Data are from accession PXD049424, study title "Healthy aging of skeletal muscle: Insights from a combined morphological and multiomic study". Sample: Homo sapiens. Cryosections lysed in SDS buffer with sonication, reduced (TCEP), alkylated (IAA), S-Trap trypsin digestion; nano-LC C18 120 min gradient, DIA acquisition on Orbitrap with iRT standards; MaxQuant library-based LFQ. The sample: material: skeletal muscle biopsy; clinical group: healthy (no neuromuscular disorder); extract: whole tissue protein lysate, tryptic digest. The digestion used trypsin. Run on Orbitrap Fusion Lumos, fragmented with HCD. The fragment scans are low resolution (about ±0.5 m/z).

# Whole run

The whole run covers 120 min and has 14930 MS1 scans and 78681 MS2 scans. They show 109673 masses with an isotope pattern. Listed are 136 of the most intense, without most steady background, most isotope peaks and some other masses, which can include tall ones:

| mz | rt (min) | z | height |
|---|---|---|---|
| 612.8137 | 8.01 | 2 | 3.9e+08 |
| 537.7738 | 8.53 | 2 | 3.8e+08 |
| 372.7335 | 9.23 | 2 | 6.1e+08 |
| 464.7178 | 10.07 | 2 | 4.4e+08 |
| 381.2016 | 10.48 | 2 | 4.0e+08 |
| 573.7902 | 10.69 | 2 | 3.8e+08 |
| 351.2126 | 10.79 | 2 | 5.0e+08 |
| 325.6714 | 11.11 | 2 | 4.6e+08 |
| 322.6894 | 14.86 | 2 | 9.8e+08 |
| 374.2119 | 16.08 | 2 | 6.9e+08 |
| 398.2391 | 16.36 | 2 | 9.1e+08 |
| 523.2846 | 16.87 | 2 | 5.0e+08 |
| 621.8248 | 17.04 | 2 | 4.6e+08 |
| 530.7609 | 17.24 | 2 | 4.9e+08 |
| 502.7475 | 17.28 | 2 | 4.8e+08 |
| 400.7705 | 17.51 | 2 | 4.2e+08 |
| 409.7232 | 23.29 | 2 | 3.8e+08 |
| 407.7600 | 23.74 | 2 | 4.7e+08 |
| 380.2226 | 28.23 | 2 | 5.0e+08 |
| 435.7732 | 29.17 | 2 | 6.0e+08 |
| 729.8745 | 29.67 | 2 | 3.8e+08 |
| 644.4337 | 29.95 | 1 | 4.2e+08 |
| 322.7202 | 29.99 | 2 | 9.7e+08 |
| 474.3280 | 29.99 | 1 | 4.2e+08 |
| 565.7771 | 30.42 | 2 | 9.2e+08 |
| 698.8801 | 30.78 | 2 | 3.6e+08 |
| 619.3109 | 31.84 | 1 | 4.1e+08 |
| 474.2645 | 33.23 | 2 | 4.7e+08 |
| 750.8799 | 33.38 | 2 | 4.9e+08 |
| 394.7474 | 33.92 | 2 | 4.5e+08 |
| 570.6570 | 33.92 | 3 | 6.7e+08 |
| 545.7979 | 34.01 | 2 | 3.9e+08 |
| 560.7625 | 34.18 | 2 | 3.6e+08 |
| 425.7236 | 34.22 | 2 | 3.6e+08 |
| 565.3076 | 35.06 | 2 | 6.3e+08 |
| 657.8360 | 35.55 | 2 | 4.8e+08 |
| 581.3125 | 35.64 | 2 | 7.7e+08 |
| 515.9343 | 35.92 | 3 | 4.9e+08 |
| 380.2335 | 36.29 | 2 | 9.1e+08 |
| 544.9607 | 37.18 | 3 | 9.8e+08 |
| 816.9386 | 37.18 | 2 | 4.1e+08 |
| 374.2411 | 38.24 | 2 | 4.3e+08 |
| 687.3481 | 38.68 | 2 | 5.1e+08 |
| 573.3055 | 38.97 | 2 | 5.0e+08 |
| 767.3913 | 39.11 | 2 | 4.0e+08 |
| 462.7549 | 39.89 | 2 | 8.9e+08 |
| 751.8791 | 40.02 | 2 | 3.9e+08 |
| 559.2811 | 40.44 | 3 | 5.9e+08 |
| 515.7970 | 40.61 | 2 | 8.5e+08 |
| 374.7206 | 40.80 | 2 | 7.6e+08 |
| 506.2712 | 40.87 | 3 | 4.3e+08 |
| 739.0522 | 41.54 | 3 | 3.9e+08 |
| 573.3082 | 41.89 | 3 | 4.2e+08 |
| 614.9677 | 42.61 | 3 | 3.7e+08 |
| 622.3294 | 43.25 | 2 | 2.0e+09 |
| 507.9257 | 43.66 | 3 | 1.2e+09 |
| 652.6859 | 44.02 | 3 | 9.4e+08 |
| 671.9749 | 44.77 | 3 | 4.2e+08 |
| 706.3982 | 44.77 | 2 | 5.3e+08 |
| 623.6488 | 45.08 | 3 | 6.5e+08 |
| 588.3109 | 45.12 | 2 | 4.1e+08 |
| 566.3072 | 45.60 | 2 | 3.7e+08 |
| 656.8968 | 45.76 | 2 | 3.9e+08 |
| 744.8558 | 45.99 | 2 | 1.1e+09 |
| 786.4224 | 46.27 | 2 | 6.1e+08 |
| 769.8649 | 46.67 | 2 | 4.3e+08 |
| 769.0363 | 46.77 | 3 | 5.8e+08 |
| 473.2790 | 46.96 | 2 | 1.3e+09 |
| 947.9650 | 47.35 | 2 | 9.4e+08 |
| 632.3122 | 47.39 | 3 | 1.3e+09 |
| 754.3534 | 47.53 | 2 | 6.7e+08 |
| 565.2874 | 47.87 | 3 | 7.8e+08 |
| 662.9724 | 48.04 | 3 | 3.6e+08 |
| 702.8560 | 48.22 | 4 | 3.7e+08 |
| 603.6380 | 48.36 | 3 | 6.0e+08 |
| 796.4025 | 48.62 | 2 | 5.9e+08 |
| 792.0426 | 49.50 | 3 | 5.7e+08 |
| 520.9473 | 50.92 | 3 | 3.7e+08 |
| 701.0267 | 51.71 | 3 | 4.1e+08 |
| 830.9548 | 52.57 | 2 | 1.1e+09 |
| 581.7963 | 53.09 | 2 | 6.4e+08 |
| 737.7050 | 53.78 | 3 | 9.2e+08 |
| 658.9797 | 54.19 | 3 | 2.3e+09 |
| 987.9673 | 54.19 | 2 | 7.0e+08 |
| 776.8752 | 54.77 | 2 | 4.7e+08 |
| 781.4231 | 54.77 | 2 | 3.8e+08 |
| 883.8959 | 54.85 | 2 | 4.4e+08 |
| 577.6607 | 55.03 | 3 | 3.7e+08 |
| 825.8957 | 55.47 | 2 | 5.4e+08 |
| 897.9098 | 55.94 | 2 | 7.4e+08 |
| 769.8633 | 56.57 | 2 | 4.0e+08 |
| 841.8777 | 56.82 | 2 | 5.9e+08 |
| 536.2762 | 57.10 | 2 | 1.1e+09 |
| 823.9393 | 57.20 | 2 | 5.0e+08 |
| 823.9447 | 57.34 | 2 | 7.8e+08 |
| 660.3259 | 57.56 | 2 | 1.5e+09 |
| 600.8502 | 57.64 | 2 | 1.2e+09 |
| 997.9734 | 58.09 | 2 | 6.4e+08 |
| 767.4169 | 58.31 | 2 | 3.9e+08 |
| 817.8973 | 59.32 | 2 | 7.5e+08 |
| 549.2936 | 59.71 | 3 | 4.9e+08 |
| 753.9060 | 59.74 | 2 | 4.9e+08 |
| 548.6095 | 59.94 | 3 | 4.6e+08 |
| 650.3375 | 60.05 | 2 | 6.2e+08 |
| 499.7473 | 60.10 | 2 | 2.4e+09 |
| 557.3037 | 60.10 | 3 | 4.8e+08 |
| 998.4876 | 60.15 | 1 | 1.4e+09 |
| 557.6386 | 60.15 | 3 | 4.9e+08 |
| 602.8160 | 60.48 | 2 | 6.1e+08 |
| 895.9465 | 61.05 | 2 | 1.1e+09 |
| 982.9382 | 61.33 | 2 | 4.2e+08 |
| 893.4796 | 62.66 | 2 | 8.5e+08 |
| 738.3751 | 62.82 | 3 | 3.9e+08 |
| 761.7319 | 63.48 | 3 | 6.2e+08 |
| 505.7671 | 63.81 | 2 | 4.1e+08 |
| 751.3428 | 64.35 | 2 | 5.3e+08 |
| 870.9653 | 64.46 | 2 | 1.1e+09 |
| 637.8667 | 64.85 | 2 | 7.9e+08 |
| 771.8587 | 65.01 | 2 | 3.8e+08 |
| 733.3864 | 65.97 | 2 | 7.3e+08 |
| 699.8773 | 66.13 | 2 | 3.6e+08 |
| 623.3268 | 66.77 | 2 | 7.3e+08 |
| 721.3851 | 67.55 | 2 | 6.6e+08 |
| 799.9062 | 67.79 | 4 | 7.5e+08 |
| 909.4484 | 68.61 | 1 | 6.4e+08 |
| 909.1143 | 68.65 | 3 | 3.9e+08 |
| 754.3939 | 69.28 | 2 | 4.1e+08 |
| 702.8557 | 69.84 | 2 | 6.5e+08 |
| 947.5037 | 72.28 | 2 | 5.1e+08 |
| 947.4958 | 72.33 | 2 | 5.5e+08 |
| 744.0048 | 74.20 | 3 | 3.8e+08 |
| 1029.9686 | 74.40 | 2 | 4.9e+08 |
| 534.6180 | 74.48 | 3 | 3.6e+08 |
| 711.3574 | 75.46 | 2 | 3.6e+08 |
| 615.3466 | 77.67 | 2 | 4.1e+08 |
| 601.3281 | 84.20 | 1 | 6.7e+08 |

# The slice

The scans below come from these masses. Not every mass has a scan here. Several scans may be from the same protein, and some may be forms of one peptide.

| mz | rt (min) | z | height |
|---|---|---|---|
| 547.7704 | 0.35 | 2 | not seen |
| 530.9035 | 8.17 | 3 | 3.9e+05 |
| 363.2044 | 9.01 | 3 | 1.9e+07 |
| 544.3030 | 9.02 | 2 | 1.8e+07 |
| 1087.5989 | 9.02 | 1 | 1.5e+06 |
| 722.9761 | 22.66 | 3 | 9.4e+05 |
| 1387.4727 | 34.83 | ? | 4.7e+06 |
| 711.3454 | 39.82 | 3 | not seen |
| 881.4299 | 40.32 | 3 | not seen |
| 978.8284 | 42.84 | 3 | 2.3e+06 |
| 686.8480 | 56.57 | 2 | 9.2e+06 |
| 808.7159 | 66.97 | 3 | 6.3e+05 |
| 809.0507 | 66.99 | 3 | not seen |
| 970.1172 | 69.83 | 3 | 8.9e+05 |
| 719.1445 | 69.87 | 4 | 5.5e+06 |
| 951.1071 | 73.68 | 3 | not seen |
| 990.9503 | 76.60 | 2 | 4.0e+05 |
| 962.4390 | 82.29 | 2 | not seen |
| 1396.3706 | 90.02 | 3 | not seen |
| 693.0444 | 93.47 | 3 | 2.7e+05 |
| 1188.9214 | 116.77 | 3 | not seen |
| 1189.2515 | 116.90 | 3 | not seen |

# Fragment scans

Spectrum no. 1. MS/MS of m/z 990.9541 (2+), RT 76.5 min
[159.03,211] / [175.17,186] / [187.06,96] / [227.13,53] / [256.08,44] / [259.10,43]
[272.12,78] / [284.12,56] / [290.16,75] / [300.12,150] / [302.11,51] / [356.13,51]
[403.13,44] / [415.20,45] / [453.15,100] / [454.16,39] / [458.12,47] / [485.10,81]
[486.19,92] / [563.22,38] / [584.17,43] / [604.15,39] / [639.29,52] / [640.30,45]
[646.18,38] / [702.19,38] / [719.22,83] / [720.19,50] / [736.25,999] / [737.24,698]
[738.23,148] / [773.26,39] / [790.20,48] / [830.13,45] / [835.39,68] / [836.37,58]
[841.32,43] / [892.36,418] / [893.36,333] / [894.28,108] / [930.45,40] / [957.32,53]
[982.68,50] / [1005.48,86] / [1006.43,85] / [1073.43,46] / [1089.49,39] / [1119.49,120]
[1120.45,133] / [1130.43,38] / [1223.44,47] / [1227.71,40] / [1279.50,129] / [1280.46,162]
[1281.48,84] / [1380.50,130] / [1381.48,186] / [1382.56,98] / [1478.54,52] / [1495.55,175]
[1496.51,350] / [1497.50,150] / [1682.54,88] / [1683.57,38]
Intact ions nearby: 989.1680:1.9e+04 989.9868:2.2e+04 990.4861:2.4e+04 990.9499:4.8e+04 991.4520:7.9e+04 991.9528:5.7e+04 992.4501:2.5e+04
Matched peaks: 736.25 (y5) | 892.36 (y7) | 175.17 (y1) | 1495.55 (y12) | 300.12 (b3) | 1380.50 (y11) | 1279.50 (y10) | 1119.49 (y9) | 453.15 (y3) | 187.06 (b2) | 486.19 (b4) | 1005.48 (y8) | 719.22 (y5-NH3) | 290.16 (y2) | 835.39 (y6) | 1478.54 (y12-NH3) | 639.29 (y4) | 720.19 (y5-NH3 isotope) | 458.12 (a4) | 841.32 (y13^2) | 584.17 (b5-NH3) | 1089.49 (b9) | 454.16 (y3 isotope) | 702.19 (b6)
Rank 1: GELWDTC[+57.0215]NIGVPWYDR (0.99)
Source protein: Glycogen [starch] synthase, muscle (GYS1, P13807)

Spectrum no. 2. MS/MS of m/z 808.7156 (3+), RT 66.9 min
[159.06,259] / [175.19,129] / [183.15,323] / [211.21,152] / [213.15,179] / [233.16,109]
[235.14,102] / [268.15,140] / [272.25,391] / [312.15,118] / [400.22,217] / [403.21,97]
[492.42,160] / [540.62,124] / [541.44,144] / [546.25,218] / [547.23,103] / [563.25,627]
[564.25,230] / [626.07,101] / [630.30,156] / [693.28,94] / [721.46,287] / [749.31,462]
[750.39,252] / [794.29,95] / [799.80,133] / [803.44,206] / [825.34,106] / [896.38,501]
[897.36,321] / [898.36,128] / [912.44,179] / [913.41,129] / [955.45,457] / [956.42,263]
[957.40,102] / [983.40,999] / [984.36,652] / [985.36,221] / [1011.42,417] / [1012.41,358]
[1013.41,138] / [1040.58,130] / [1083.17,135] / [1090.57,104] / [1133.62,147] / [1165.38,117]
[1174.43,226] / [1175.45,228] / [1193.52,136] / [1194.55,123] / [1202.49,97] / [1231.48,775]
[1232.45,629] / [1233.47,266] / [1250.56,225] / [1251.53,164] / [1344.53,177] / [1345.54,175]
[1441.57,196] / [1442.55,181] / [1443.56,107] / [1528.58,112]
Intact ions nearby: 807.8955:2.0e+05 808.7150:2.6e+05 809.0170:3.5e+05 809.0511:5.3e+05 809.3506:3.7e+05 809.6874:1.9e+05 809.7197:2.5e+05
Matched peaks: 983.40 (b10) | 1231.48 (y9) | 984.36 (b10 isotope) | 1232.45 (y9 isotope) | 563.25 (y4) | 896.38 (y6) | 749.31 (y5) | 1011.42 (y7) | 272.25 (y2) | 897.36 (y6 isotope) | 721.46 (y11^2) | 750.39 (y5 isotope) | 564.25 (y4 isotope) | 1174.43 (y8) | 1250.56 (b13) | 546.25 (y4-NH3) | 400.22 (y3) | 1441.57 (y11) | 1442.55 (y11 isotope) | 912.44 (b9) | 1344.53 (y10) | 1345.54 (y10 isotope) | 1251.53 (b13 isotope) | 492.42 (b10^2) | 630.30 (b5) | 1133.62 (y19^2) | 1193.52 (b12) | 1040.58 (y18^2) | 175.19 (y1) | 913.41 (b9 isotope) | 540.62 (b11^2) | 1194.55 (b12 isotope) | 1528.58 (b15) | 547.23 (y4-NH3 isotope) | 626.07 (b13^2)
Rank 1: GTWERPGGAAPLGYDFWYQPR (0.90)
Source protein: Methanethiol oxidase (SELENBP1, Q13228)

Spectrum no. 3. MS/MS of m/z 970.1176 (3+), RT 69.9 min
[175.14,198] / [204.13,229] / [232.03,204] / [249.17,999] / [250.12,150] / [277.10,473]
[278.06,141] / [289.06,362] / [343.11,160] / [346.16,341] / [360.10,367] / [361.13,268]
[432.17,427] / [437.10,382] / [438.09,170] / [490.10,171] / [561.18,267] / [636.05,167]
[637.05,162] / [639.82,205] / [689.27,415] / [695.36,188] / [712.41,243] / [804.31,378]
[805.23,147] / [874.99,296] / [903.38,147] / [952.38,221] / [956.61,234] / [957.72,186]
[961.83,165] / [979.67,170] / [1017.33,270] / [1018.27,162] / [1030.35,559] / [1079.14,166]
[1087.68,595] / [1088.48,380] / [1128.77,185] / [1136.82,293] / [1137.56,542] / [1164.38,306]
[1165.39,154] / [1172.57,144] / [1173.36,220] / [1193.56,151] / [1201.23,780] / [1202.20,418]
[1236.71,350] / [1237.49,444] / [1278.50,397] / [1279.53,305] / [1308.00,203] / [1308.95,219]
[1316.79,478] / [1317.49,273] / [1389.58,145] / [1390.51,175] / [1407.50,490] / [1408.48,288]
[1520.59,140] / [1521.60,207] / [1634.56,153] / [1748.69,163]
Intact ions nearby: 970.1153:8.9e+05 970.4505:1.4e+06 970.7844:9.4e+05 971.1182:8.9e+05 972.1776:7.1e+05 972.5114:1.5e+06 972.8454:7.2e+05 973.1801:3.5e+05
Matched peaks: 249.17 (a2) | 1201.23 (y21^2) | 1087.68 (y18^2) | 1030.35 (y17^2) | 1407.50 (y12) | 1316.79 (y23^2) | 277.10 (b2) | 432.17 (y4) | 689.27 (y6) | 1278.50 (y11) | 437.10 (b3) | 804.31 (y7) | 1236.71 (y22^2) | 1164.38 (y10) | 1279.53 (y11 isotope) | 874.99 (y15^2) | 1136.82 (y19^2) | 1408.48 (y12 isotope) | 1017.33 (y9) | 361.13 (y3) | 561.18 (y5) | 956.61 (y16^2) | 639.82 (y11^2) | 1308.00 (y23-NH3^2 or y23-H2O^2) | 175.14 (y1) | 1390.51 (y12-NH3) | 490.10 (b4-H2O) | 1748.69 (y15) | 1018.27 (y9 isotope) | 343.11 (y3-H2O) | 1165.39 (y10 isotope) | 1634.56 (y14) | 805.23 (y7 isotope) | 903.38 (y8) | 1389.58 (y12-H2O) | 1172.57 (y20^2) | 1520.59 (y13)
Rank 1: YLC[+57.0215]AGAVDFYNNLENFNVDKEAGER (0.99)
Source protein: Glycogen [starch] synthase, muscle (GYS1, P13807)

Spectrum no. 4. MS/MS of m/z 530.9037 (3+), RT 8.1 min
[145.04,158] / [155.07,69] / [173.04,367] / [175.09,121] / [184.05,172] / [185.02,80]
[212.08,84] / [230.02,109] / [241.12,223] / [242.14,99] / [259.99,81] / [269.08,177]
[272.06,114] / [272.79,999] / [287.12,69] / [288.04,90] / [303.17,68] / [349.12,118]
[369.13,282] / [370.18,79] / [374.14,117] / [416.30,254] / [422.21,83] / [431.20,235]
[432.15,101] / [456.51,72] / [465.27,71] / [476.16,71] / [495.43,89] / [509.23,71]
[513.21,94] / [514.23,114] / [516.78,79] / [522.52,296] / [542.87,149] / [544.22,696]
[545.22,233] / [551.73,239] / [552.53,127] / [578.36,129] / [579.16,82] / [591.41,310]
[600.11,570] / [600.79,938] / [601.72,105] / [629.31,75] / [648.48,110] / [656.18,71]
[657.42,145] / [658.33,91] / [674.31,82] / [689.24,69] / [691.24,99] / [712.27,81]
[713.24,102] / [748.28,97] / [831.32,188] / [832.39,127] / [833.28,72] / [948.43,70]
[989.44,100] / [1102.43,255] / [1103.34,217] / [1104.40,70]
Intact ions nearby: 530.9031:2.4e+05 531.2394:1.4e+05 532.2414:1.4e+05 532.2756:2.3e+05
Matched peaks: 600.11 (b10-H2O^2) | 431.20 (y7^2 or b7^2) | 175.09 (y1) | 374.14 (y3) | 422.21 (b7-H2O^2 or y7-H2O^2) | 674.31 (y11^2) | 303.17 (y2)
Rank 1: DEDLQEMENLAQR (0.65)
Source protein: MAGUK p55 subfamily member 4 (MPP4, Q96JB8), if the peptide is right

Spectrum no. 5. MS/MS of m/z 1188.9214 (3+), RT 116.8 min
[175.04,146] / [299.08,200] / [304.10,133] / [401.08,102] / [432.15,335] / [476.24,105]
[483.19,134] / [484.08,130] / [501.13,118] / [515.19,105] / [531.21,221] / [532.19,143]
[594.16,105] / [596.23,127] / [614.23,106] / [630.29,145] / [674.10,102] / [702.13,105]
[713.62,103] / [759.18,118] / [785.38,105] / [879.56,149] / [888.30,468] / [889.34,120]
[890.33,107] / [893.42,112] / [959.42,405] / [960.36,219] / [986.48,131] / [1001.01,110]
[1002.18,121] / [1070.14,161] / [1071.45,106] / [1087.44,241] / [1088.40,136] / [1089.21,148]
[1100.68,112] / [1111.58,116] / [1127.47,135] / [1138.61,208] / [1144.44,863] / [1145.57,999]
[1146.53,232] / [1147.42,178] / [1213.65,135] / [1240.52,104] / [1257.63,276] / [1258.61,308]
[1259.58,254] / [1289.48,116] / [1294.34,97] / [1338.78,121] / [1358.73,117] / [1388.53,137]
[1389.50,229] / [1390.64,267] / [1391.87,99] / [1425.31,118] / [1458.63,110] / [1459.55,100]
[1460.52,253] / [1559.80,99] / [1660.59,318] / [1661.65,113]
Matched peaks: 1145.57 (b23-H2O^2) | 1144.44 (y10) | 888.30 (y7) | 959.42 (y8) | 432.15 (y3) | 1257.63 (y11) | 1087.44 (y9) | 531.21 (y4) | 960.36 (y8 isotope) | 1089.21 (b22^2) | 175.04 (y1) | 630.29 (y5) | 1388.53 (y12) | 1088.40 (y9 isotope) | 1213.65 (b13) | 1127.47 (y10-NH3) | 483.19 (b6-H2O) | 304.10 (y2) | 986.48 (b11) | 596.23 (b7-H2O) | 889.34 (y7 isotope) | 759.18 (y6) | 501.13 (b6) | 614.23 (b7) | 1240.52 (y11-NH3)
Rank 1: ASGATILSTLANLEGEETFEAAMLGQAEEVVQER (0.99)
Source protein: T-complex protein 1 subunit alpha (TCP1, P17987)

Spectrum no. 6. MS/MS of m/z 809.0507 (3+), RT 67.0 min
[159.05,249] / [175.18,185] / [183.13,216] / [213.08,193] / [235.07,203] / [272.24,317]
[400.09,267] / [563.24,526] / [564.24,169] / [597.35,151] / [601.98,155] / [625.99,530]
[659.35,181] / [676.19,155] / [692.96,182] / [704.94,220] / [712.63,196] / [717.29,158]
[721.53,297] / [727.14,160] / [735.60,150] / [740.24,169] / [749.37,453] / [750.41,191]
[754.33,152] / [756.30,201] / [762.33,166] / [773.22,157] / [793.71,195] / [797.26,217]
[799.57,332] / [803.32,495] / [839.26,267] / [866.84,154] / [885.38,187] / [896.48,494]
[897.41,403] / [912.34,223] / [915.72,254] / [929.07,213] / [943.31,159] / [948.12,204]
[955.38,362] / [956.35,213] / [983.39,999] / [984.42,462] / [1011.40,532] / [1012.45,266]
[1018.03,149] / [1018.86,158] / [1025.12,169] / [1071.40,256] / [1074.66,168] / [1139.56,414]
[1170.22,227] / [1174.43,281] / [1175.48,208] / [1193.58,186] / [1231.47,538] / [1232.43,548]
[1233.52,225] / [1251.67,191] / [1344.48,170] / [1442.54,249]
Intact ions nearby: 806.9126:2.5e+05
Matched peaks: 983.39 (b10) | 1231.47 (y9) | 1011.40 (y7) | 625.99 (b13^2) | 563.24 (y4) | 896.48 (y6) | 984.42 (b10 isotope) | 749.37 (y5) | 272.24 (y2) | 721.53 (y11^2) | 1174.43 (y8) | 400.09 (y3) | 1012.45 (y7 isotope) | 912.34 (b9) | 1175.48 (y8 isotope) | 750.41 (y5 isotope) | 1193.58 (b12) | 175.18 (y1) | 1344.48 (y10) | 564.24 (y4 isotope) | 597.35 (b12^2)
Rank 1: GTWERPGGAAPLGYDFWYQPR via the M+1 peak (0.75)
Source protein: Methanethiol oxidase (SELENBP1, Q13228), if the peptide is right

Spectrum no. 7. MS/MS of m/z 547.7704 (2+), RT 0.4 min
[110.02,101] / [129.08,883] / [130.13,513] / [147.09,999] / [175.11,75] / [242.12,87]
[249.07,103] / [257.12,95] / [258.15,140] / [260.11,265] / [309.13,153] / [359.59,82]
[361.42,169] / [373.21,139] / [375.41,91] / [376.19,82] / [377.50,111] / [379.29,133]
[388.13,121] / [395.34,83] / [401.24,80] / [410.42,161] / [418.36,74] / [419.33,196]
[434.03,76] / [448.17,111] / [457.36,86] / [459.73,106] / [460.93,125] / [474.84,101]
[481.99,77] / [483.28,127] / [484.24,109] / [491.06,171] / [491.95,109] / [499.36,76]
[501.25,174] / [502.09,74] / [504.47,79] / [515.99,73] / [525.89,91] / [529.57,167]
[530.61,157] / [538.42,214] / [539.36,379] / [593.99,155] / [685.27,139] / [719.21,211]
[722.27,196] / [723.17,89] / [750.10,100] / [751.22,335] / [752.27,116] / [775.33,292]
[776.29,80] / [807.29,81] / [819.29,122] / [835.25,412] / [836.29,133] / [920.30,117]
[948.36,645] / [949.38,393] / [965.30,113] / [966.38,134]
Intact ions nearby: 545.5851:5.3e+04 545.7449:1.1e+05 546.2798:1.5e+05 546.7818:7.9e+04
Matched peaks: none made
Rank 1: unknown

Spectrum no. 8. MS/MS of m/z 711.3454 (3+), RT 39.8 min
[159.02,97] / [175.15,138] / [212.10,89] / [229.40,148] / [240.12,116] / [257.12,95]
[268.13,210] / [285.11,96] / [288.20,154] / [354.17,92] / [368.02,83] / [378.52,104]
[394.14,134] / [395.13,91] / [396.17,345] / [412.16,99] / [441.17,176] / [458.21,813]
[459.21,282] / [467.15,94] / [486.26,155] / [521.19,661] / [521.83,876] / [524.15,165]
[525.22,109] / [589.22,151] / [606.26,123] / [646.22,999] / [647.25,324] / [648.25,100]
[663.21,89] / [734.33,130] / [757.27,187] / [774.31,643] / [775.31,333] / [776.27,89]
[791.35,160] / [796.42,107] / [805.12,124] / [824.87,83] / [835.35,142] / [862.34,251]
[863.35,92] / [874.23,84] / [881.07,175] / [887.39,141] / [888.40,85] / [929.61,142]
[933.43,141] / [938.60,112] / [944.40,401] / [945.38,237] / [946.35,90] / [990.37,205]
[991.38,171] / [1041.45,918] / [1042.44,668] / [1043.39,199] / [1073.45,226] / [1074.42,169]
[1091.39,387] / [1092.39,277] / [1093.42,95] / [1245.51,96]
Matched peaks: 646.22 (y6) | 1041.45 (y10) | 458.21 (y4) | 1042.44 (y10 isotope) | 521.19 (y10^2) | 774.31 (y7) | 944.40 (y9) | 1091.39 (b14) | 396.17 (b10^2) | 775.31 (y7 isotope) | 647.25 (y6 isotope) | 459.21 (y4 isotope) | 1092.39 (b14 isotope) | 862.34 (b11) | 945.38 (y9 isotope) | 1073.45 (b14-H2O) | 990.37 (b13) | 757.27 (y7-NH3) | 441.17 (y4-NH3) | 1074.42 (b14-H2O isotope) | 524.15 (b7) | 791.35 (b10) | 589.22 (y5) | 887.39 (y8) | 933.43 (b12) | 175.15 (y1) | 734.33 (b9) | 805.12 (y17^2) | 938.60 (y20^2) | 1245.51 (b16) | 257.12 (b4) | 467.15 (b6 or b12^2) | 863.35 (b11 isotope) | 354.17 (b5) | 888.40 (y8 isotope)
Rank 1: GAAGPP[+15.9949]GPP[+15.9949]GAAGTPGLQGMPGER (0.65)
Source protein: Collagen alpha-1(III) chain (COL3A1, P02461), if the peptide is right

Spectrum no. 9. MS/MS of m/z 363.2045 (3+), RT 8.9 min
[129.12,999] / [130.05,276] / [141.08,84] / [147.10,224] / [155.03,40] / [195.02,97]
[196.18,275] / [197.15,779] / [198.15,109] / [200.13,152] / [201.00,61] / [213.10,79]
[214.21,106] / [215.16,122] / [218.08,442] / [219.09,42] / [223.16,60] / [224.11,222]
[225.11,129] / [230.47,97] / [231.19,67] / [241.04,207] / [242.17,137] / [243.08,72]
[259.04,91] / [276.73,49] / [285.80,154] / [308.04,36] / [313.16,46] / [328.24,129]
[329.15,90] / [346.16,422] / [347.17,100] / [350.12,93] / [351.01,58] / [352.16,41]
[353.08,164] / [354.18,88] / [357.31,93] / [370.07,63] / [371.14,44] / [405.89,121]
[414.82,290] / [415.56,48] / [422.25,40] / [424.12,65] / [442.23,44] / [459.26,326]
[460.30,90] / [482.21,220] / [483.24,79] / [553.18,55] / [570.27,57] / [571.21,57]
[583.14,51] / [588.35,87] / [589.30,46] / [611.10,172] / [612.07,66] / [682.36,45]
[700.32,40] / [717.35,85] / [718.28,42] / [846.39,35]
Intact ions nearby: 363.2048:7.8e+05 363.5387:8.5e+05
Matched peaks: 129.12 (y1-H2O) | 197.15 (y5^3) | 218.08 (y2) | 346.16 (y3) | 459.26 (y4) | 414.82 (y7-H2O^2) | 147.10 (y1) | 224.11 (b2-H2O) | 482.21 (b4-H2O) | 353.08 (b3-H2O) | 285.80 (y5-H2O^2) | 200.13 (y2-H2O) | 328.24 (y3-H2O) | 230.47 (y4^2) | 350.12 (y6-H2O^2) | 357.31 (precursor-H2O^3) | 460.30 (y4 isotope) | 588.35 (y5) | 717.35 (y6) | 483.24 (b4-H2O isotope) | 570.27 (y5-H2O) | 442.23 (y4-NH3) | 718.28 (y6 isotope) | 700.32 (y6-NH3) | 846.39 (y7)
Rank 1: QLEEEIKAK (0.90)
Source protein: Myosin-1 (MYH1, P12882) (or a close relative)

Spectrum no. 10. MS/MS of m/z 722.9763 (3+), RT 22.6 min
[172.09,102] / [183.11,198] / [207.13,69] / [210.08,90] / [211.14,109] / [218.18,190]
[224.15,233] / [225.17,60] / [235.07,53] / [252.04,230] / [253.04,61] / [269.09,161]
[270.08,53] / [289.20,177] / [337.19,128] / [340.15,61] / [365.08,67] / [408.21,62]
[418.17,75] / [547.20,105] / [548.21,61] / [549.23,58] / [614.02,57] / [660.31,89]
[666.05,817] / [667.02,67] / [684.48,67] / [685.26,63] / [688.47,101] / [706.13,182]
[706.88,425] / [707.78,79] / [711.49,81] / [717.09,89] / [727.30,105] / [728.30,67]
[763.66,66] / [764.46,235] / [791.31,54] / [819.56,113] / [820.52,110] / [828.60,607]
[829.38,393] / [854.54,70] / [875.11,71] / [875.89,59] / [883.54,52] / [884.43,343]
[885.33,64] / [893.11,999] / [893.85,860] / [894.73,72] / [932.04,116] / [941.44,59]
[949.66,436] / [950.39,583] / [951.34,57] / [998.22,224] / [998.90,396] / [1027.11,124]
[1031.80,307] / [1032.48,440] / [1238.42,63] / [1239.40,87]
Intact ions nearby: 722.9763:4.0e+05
Matched peaks: 893.11 (y15^2) | 666.05 (y17^3) | 828.60 (y14^2) | 949.66 (y16^2) | 252.04 (b3-NH3) | 998.22 (y17^2) | 218.18 (y2) | 706.13 (y12^2) | 289.20 (y3) | 269.09 (b3) | 819.56 (y14-H2O^2) | 547.20 (y5) | 727.30 (a7) | 172.09 (b2) | 688.47 (b12^2) | 717.09 (precursor-H2O^3) | 418.17 (y4) | 875.11 (b15^2) | 941.44 (b9) | 791.31 (y7)
Rank 1: NGPLEEDGERYDEDEEAAK via the M+1 peak (0.90)
Source protein: Glycogen [starch] synthase, muscle (GYS1, P13807)

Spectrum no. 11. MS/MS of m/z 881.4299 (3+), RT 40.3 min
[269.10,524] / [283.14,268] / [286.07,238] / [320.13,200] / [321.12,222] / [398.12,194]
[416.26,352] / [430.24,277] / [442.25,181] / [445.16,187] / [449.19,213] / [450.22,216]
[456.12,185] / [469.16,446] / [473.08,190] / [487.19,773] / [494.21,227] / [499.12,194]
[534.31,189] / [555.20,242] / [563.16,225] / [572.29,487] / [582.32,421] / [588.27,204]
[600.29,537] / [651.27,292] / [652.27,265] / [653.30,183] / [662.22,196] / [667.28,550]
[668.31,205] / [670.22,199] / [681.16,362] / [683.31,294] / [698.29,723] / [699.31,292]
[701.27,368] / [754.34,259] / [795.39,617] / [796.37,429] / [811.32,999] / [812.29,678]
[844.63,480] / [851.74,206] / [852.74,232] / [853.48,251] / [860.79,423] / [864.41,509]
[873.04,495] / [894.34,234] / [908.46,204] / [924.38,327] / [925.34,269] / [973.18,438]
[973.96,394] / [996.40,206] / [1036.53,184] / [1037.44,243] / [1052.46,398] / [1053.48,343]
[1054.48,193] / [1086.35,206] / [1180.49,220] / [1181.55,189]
Matched peaks: 811.32 (y9 or b9) | 698.29 (b8) | 667.28 (y7) | 844.63 (y19^2) | 973.18 (y22^2) | 1052.46 (y12) | 924.38 (y10) | 683.31 (y15^2) | 699.31 (b8 isotope) | 754.34 (y8) | 1037.44 (y24^2) | 1180.49 (y13) | 668.31 (y7 isotope) | 670.22 (a8) | 473.08 (b5) | 1181.55 (y13 isotope) | 445.16 (a5) | 456.12 (b5-NH3)
Rank 1: GFPGNPGAP[+15.9949]GSPGPAGQQGAIGSP[+15.9949]GPAGPR (0.30)
Source protein: Collagen alpha-1(III) chain (COL3A1, P02461), if the peptide is right

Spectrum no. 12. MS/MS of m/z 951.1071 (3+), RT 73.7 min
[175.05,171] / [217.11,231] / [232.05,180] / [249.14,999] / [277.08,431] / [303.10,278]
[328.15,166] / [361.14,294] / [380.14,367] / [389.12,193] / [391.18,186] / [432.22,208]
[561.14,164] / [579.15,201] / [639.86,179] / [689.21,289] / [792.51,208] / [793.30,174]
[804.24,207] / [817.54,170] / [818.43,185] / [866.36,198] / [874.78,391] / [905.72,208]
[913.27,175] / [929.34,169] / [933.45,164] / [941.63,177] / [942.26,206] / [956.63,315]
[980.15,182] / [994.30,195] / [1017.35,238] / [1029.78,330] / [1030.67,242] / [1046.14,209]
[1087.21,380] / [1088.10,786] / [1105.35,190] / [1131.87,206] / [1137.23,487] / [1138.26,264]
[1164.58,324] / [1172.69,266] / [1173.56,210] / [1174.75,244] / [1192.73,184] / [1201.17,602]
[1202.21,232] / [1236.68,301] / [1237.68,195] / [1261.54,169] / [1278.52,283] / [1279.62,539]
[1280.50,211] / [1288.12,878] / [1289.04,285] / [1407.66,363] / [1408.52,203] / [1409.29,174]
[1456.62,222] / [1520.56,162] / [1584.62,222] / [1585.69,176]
Compared with scan 3, this peptide measures about 57.03 Da lighter. Shared peaks include that scan's y13, y15^2, y16^2, y18^2, y19^2, y20^2, y21^2 and y22^2. Shifted by that mass, divided by the ion's charge: scan 3's b3 to 380.14, y23^2 to 1288.12.
Matched peaks: 249.14 (a2) | 1288.12 (y23^2) | 1201.17 (y21^2) | 1137.23 (y19^2) | 277.08 (b2) | 874.78 (y15^2) | 1087.21 (y18^2) | 380.14 (b3) | 1407.66 (y12) | 1029.78 (y17^2) | 1164.58 (y10) | 956.63 (y16^2) | 1236.68 (y22^2) | 361.14 (y3) | 689.21 (y6) | 1278.52 (y11) | 1172.69 (y20^2) | 1017.35 (y9) | 432.22 (y4) | 804.24 (y7) | 1408.52 (y12 isotope) | 579.15 (b6) | 639.86 (y11^2) | 175.05 (y1) | 1261.54 (y11-NH3) | 561.14 (y5) | 1520.56 (y13)
Rank 1: YLCAGAVDFYNNLENFNVDKEAGER (0.99)
Source protein: Glycogen [starch] synthase, muscle (GYS1, P13807)

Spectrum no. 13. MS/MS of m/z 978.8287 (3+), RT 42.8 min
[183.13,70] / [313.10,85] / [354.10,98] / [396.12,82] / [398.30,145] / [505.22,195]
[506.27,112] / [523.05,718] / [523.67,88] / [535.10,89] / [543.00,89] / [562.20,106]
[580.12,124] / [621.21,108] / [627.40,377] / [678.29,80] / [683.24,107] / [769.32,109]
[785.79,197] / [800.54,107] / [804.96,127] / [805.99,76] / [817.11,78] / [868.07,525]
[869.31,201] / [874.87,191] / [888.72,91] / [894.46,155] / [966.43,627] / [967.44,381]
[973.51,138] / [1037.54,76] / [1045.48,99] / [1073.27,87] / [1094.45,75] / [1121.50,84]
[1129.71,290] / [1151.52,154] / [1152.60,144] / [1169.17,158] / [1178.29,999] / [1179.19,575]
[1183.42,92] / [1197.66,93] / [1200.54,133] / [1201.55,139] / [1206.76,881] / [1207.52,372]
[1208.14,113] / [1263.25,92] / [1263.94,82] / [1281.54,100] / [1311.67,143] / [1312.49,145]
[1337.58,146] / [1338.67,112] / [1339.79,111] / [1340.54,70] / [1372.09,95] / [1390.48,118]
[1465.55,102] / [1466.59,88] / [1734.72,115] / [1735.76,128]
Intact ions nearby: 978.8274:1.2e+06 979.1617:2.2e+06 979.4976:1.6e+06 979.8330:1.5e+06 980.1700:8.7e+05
Matched peaks: 1178.29 (y26^2) | 1206.76 (y27^2) | 523.05 (b6) | 966.43 (y10) | 868.07 (y19^2) | 967.44 (y10 isotope) | 1129.71 (y25^2) | 785.79 (y26^3) | 505.22 (b6-H2O) | 874.87 (y29^3) | 1169.17 (y26-H2O^2) | 1151.52 (y13) | 1337.58 (y15) | 1311.67 (y29^2) | 1200.54 (b14) | 1735.76 (y19 isotope) | 804.96 (y27^3) | 580.12 (b7) | 1390.48 (y31^2) | 1734.72 (y19) | 1338.67 (y15 isotope) | 683.24 (y7) | 562.20 (b7-H2O) | 1465.55 (y16) | 1372.09 (b32-NH3^2 or b32-H2O^2) | 1197.66 (y27-H2O^2) | 1183.42 (b27^2 or b14-NH3) | 1263.25 (y28^2) | 1466.59 (y16 isotope) | 1073.27 (y24^2) | 313.10 (b4) | 678.29 (b16^2) | 1037.54 (y11) | 1094.45 (y12)
Rank 1: GPTGPIGPP[+15.9949]GPAGQPGDKGEGGAP[+15.9949]GLP[+15.9949]GIAGPR (0.40); else GPTGPIGPP[+15.9949]GPAGQPGDKGEGGAPGLP[+15.9949]GIAGP[+15.9949]R (0.25)
Source protein: Collagen alpha-1(III) chain (COL3A1, P02461), if the peptide is right

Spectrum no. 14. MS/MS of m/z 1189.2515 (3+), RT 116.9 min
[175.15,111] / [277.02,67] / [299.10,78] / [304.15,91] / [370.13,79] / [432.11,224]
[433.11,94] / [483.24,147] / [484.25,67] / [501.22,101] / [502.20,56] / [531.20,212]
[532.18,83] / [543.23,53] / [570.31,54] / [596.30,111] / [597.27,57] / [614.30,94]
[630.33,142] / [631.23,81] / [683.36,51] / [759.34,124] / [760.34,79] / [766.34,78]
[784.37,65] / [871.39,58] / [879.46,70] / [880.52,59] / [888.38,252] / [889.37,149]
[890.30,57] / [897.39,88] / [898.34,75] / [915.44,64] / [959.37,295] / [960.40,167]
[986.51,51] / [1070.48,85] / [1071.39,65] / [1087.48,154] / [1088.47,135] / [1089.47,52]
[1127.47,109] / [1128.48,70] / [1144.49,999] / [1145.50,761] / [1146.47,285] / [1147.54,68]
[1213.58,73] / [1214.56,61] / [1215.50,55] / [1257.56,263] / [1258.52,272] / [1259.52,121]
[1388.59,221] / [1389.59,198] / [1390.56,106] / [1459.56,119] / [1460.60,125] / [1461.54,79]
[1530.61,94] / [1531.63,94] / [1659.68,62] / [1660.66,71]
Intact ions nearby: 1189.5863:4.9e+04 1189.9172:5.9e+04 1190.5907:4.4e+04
Matched peaks: 1145.50 (y10) | 959.37 (y8) | 1146.47 (y10 isotope) | 1258.52 (y11) | 888.38 (y7) | 432.11 (y3) | 531.20 (y4) | 1389.59 (y12) | 960.40 (y8 isotope) | 889.37 (y7 isotope) | 483.24 (b6-H2O) | 630.33 (y5) | 1088.47 (y9) | 1460.60 (y13) | 759.34 (y6) | 1259.52 (y11 isotope) | 1459.56 (b29-H2O^2) | 596.30 (b7-H2O) | 175.15 (y1) | 1127.47 (y10-H2O) | 1390.56 (y12 isotope) | 501.22 (b6) | 614.30 (b7) | 1531.63 (y14) | 304.15 (y2) | 897.39 (b10-H2O) | 1070.48 (y9-H2O) | 532.18 (y4 isotope) | 370.13 (b5-H2O) | 1461.54 (y13 isotope) | 760.34 (y6 isotope) | 766.34 (y14^2) | 1213.58 (b13) | 1660.66 (y15) | 784.37 (b9-H2O) | 915.44 (b10) | 1214.56 (b13 isotope) | 597.27 (b7-H2O isotope) | 1089.47 (y9 isotope) | 683.36 (b8-H2O) | 986.51 (b11)
Rank 1: ASGATILSTLANLEGEETFEAAMLGQ[+0.9840]AEEVVQER (0.40); else ASGATILSTLANLEGEETFEAAMLGQAEEVVQER via the M+1 peak (0.35); else ASGATILSTLAN[+0.9840]LEGEETFEAAMLGQAEEVVQER (0.05); else ASGATILSTLANLEGEETFEAAMLGQAEEVVQ[+0.9840]ER (0.05)
Source protein: T-complex protein 1 subunit alpha (TCP1, P17987)

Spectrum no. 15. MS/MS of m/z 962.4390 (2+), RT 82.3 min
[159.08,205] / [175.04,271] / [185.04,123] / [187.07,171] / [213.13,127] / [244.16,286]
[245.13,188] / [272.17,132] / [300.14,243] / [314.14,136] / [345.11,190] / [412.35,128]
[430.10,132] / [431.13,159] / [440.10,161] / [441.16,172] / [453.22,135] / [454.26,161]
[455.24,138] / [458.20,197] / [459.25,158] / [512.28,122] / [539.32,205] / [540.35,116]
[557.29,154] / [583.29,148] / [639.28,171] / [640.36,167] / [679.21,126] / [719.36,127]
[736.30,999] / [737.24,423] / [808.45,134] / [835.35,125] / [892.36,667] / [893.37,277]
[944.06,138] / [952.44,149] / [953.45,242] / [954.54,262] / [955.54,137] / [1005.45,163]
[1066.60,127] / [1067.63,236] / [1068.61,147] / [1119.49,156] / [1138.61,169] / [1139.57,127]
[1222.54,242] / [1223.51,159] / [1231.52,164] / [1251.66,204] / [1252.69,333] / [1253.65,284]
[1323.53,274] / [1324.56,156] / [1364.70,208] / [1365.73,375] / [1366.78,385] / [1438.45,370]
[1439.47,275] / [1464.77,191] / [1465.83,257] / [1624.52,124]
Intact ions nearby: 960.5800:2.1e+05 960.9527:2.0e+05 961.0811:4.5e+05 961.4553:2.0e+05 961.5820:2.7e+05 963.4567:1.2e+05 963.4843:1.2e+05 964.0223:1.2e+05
Relative to scan 1, the neutral mass is about 57.03 Da lighter. The peaks in common include scan 1's y1, y3, y4, y5, y6, y7, y8 and y9. Moved by the same mass: that scan's y10 to 1222.54, y11 to 1323.53, y12 to 1438.45.
Matched peaks: 736.30 (y5) | 892.36 (y7) | 737.24 (y5 isotope) | 1438.45 (y12) | 893.37 (y7 isotope) | 1439.47 (y12 isotope) | 1323.53 (y11) | 175.04 (y1) | 300.14 (b3) | 953.45 (precursor-H2O^2) | 1222.54 (y10) | 458.20 (a4) | 187.07 (b2) | 639.28 (y4) | 1005.45 (y8) | 1223.51 (y10 isotope) | 1119.49 (y9) | 1324.56 (y11 isotope) | 453.22 (y3) | 272.17 (a3) | 835.35 (y6) | 1624.52 (y13)
Rank 1: GELWDTCNIGVPWYDR (0.99)
Source protein: Glycogen [starch] synthase, muscle (GYS1, P13807)

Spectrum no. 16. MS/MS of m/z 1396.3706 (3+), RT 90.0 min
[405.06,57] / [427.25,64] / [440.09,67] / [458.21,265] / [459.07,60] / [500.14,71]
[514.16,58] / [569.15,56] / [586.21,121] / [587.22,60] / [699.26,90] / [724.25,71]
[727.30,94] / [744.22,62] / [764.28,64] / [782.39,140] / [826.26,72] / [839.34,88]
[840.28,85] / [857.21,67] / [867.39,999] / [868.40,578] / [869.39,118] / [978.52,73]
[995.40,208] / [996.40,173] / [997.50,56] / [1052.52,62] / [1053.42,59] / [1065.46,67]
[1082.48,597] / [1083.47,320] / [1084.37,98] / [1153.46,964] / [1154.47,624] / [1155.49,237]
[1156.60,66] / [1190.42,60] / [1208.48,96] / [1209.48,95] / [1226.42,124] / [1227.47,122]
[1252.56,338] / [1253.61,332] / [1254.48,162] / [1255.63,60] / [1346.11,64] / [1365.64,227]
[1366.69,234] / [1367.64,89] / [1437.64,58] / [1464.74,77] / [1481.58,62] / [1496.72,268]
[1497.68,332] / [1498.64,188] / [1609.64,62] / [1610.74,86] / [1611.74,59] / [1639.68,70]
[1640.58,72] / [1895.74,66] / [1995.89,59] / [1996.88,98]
Matched peaks: 867.39 (y8) | 1153.46 (y11) | 1154.47 (y11 isotope) | 1082.48 (y10) | 868.40 (y8 isotope) | 1252.56 (y12) | 1253.61 (y12 isotope) | 1496.72 (y14) | 458.21 (y4) | 1366.69 (y26-H2O^2) | 1365.64 (y13) | 995.40 (y9) | 782.39 (b7-H2O) | 1226.42 (y23^2) | 586.21 (y5) | 699.26 (y6) | 839.34 (b8-H2O) | 978.52 (y9-NH3) | 1640.58 (b16 isotope) | 1639.68 (b16) | 857.21 (b8) | 440.09 (y4-H2O) | 1346.11 (b26^2) | 459.07 (y4 isotope) | 587.22 (y5 isotope) | 1995.89 (y19) | 1437.64 (b14) | 569.15 (y5-NH3)
Rank 1: YTLSYTAGPQ[+0.9840]GSPLSDPDVQITGNNIMLVASQPALQGPER (0.35); else YTLSYTAGPQGSPLSDPDVQITGNNIMLVASQPALQGPER via the M+1 peak (0.15); else YTLSYTAGPQGSPLSDPDVQITGNNIMLVASQ[+0.9840]PALQGPER (0.15); else YTLSYTAGPQGSPLSDPDVQITGN[+0.9840]NIMLVASQPALQGPER (0.10)
Source protein: Basement membrane-specific heparan sulfate proteoglycan core protein (HSPG2, P98160), if the peptide is right

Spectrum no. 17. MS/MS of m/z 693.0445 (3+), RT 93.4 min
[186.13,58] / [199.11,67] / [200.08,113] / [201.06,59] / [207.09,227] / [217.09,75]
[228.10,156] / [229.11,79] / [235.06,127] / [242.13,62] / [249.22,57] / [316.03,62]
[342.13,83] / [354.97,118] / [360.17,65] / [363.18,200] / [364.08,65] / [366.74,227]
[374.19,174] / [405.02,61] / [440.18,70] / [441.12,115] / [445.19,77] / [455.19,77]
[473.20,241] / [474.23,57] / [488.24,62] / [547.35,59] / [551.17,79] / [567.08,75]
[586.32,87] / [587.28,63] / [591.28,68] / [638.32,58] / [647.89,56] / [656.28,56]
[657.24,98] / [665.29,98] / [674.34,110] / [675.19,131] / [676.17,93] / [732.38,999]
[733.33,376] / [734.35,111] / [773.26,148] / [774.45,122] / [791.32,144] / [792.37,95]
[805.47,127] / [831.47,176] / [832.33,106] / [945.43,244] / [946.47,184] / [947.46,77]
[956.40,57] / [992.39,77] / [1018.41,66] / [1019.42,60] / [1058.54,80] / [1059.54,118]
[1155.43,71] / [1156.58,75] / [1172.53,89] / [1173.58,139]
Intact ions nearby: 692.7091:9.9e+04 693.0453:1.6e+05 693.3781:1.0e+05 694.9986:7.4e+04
Matched peaks: 732.38 (y6) | 733.33 (y6 isotope) | 945.43 (y8) | 473.20 (y8^2) | 207.09 (a2) | 366.74 (y6^2) | 363.18 (b3) | 946.47 (y8 isotope) | 831.47 (y7) | 773.26 (b7-H2O) | 791.32 (b7) | 1173.58 (y10) | 675.19 (b6-NH3) | 235.06 (b2) | 674.34 (b6-H2O) | 832.33 (y7 isotope) | 792.37 (b7 isotope) | 342.13 (y3-NH3) | 1058.54 (y9) | 217.09 (b2-H2O) | 1156.58 (y10-NH3) | 591.28 (b5) | 364.08 (b3 isotope) | 242.13 (y2-H2O) | 488.24 (y4)
Rank 1: AYQIDTVIN[+0.9840]LNVPFEVIK (0.60); else AYQIDTVINLN[+0.9840]VPFEVIK (0.35)
Source protein: GTP:AMP phosphotransferase AK3, mitochondrial (AK3, Q9UIJ7)

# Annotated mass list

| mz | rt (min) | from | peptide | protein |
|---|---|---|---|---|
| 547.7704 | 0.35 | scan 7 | unknown | - |
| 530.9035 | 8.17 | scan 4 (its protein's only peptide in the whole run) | DEDLQEMENLAQR (uncertain) | MPP4, if the peptide is right (rests on one peptide) |
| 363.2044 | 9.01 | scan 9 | QLEEEIKAK | MYH1 (or a close relative) |
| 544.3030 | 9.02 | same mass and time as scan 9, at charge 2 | QLEEEIKAK | MYH1 (or a close relative) |
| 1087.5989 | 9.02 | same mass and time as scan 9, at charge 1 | QLEEEIKAK | MYH1 (or a close relative) |
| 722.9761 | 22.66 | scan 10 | NGPLEEDGERYDEDEEAAK via the M+1 peak | GYS1 |
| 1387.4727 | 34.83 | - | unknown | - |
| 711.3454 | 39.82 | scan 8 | GAAGPP[+15.9949]GPP[+15.9949]GAAGTPGLQGMPGER (uncertain) | COL3A1, if the peptide is right |
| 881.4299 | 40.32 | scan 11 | GFPGNPGAP[+15.9949]GSPGPAGQQGAIGSP[+15.9949]GPAGPR (only a guess) | COL3A1, if the peptide is right |
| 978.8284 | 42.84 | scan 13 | GPTGPIGPP[+15.9949]GPAGQPGDKGEGGAP[+15.9949]GLP[+15.9949]GIAGPR (only a guess) | COL3A1, if the peptide is right |
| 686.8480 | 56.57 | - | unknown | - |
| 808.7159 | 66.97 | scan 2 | GTWERPGGAAPLGYDFWYQPR | SELENBP1 |
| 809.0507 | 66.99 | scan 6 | GTWERPGGAAPLGYDFWYQPR via the M+1 peak (uncertain) | SELENBP1, if the peptide is right |
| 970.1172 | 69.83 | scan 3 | YLC[+57.0215]AGAVDFYNNLENFNVDKEAGER | GYS1 |
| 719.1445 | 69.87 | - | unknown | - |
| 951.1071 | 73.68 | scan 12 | YLCAGAVDFYNNLENFNVDKEAGER | GYS1 |
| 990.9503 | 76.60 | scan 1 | GELWDTC[+57.0215]NIGVPWYDR | GYS1 |
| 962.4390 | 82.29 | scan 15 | GELWDTCNIGVPWYDR | GYS1 |
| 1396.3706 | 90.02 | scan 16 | YTLSYTAGPQ[+0.9840]GSPLSDPDVQITGNNIMLVASQPALQGPER (only a guess) | HSPG2, if the peptide is right |
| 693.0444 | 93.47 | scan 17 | AYQIDTVIN[+0.9840]LNVPFEVIK (site uncertain) | AK3 |
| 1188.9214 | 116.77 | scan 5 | ASGATILSTLANLEGEETFEAAMLGQAEEVVQER | TCP1 |
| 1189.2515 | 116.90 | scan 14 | ASGATILSTLANLEGEETFEAAMLGQ[+0.9840]AEEVVQER (modification uncertain) | TCP1 |

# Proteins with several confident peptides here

- Scans 1, 3, 10, 12 and 15: 3 peptides of Glycogen [starch] synthase, muscle (GYS1, P13807). These scans cover residues 131-146, 212-236 and 665-683 of its 737 residues.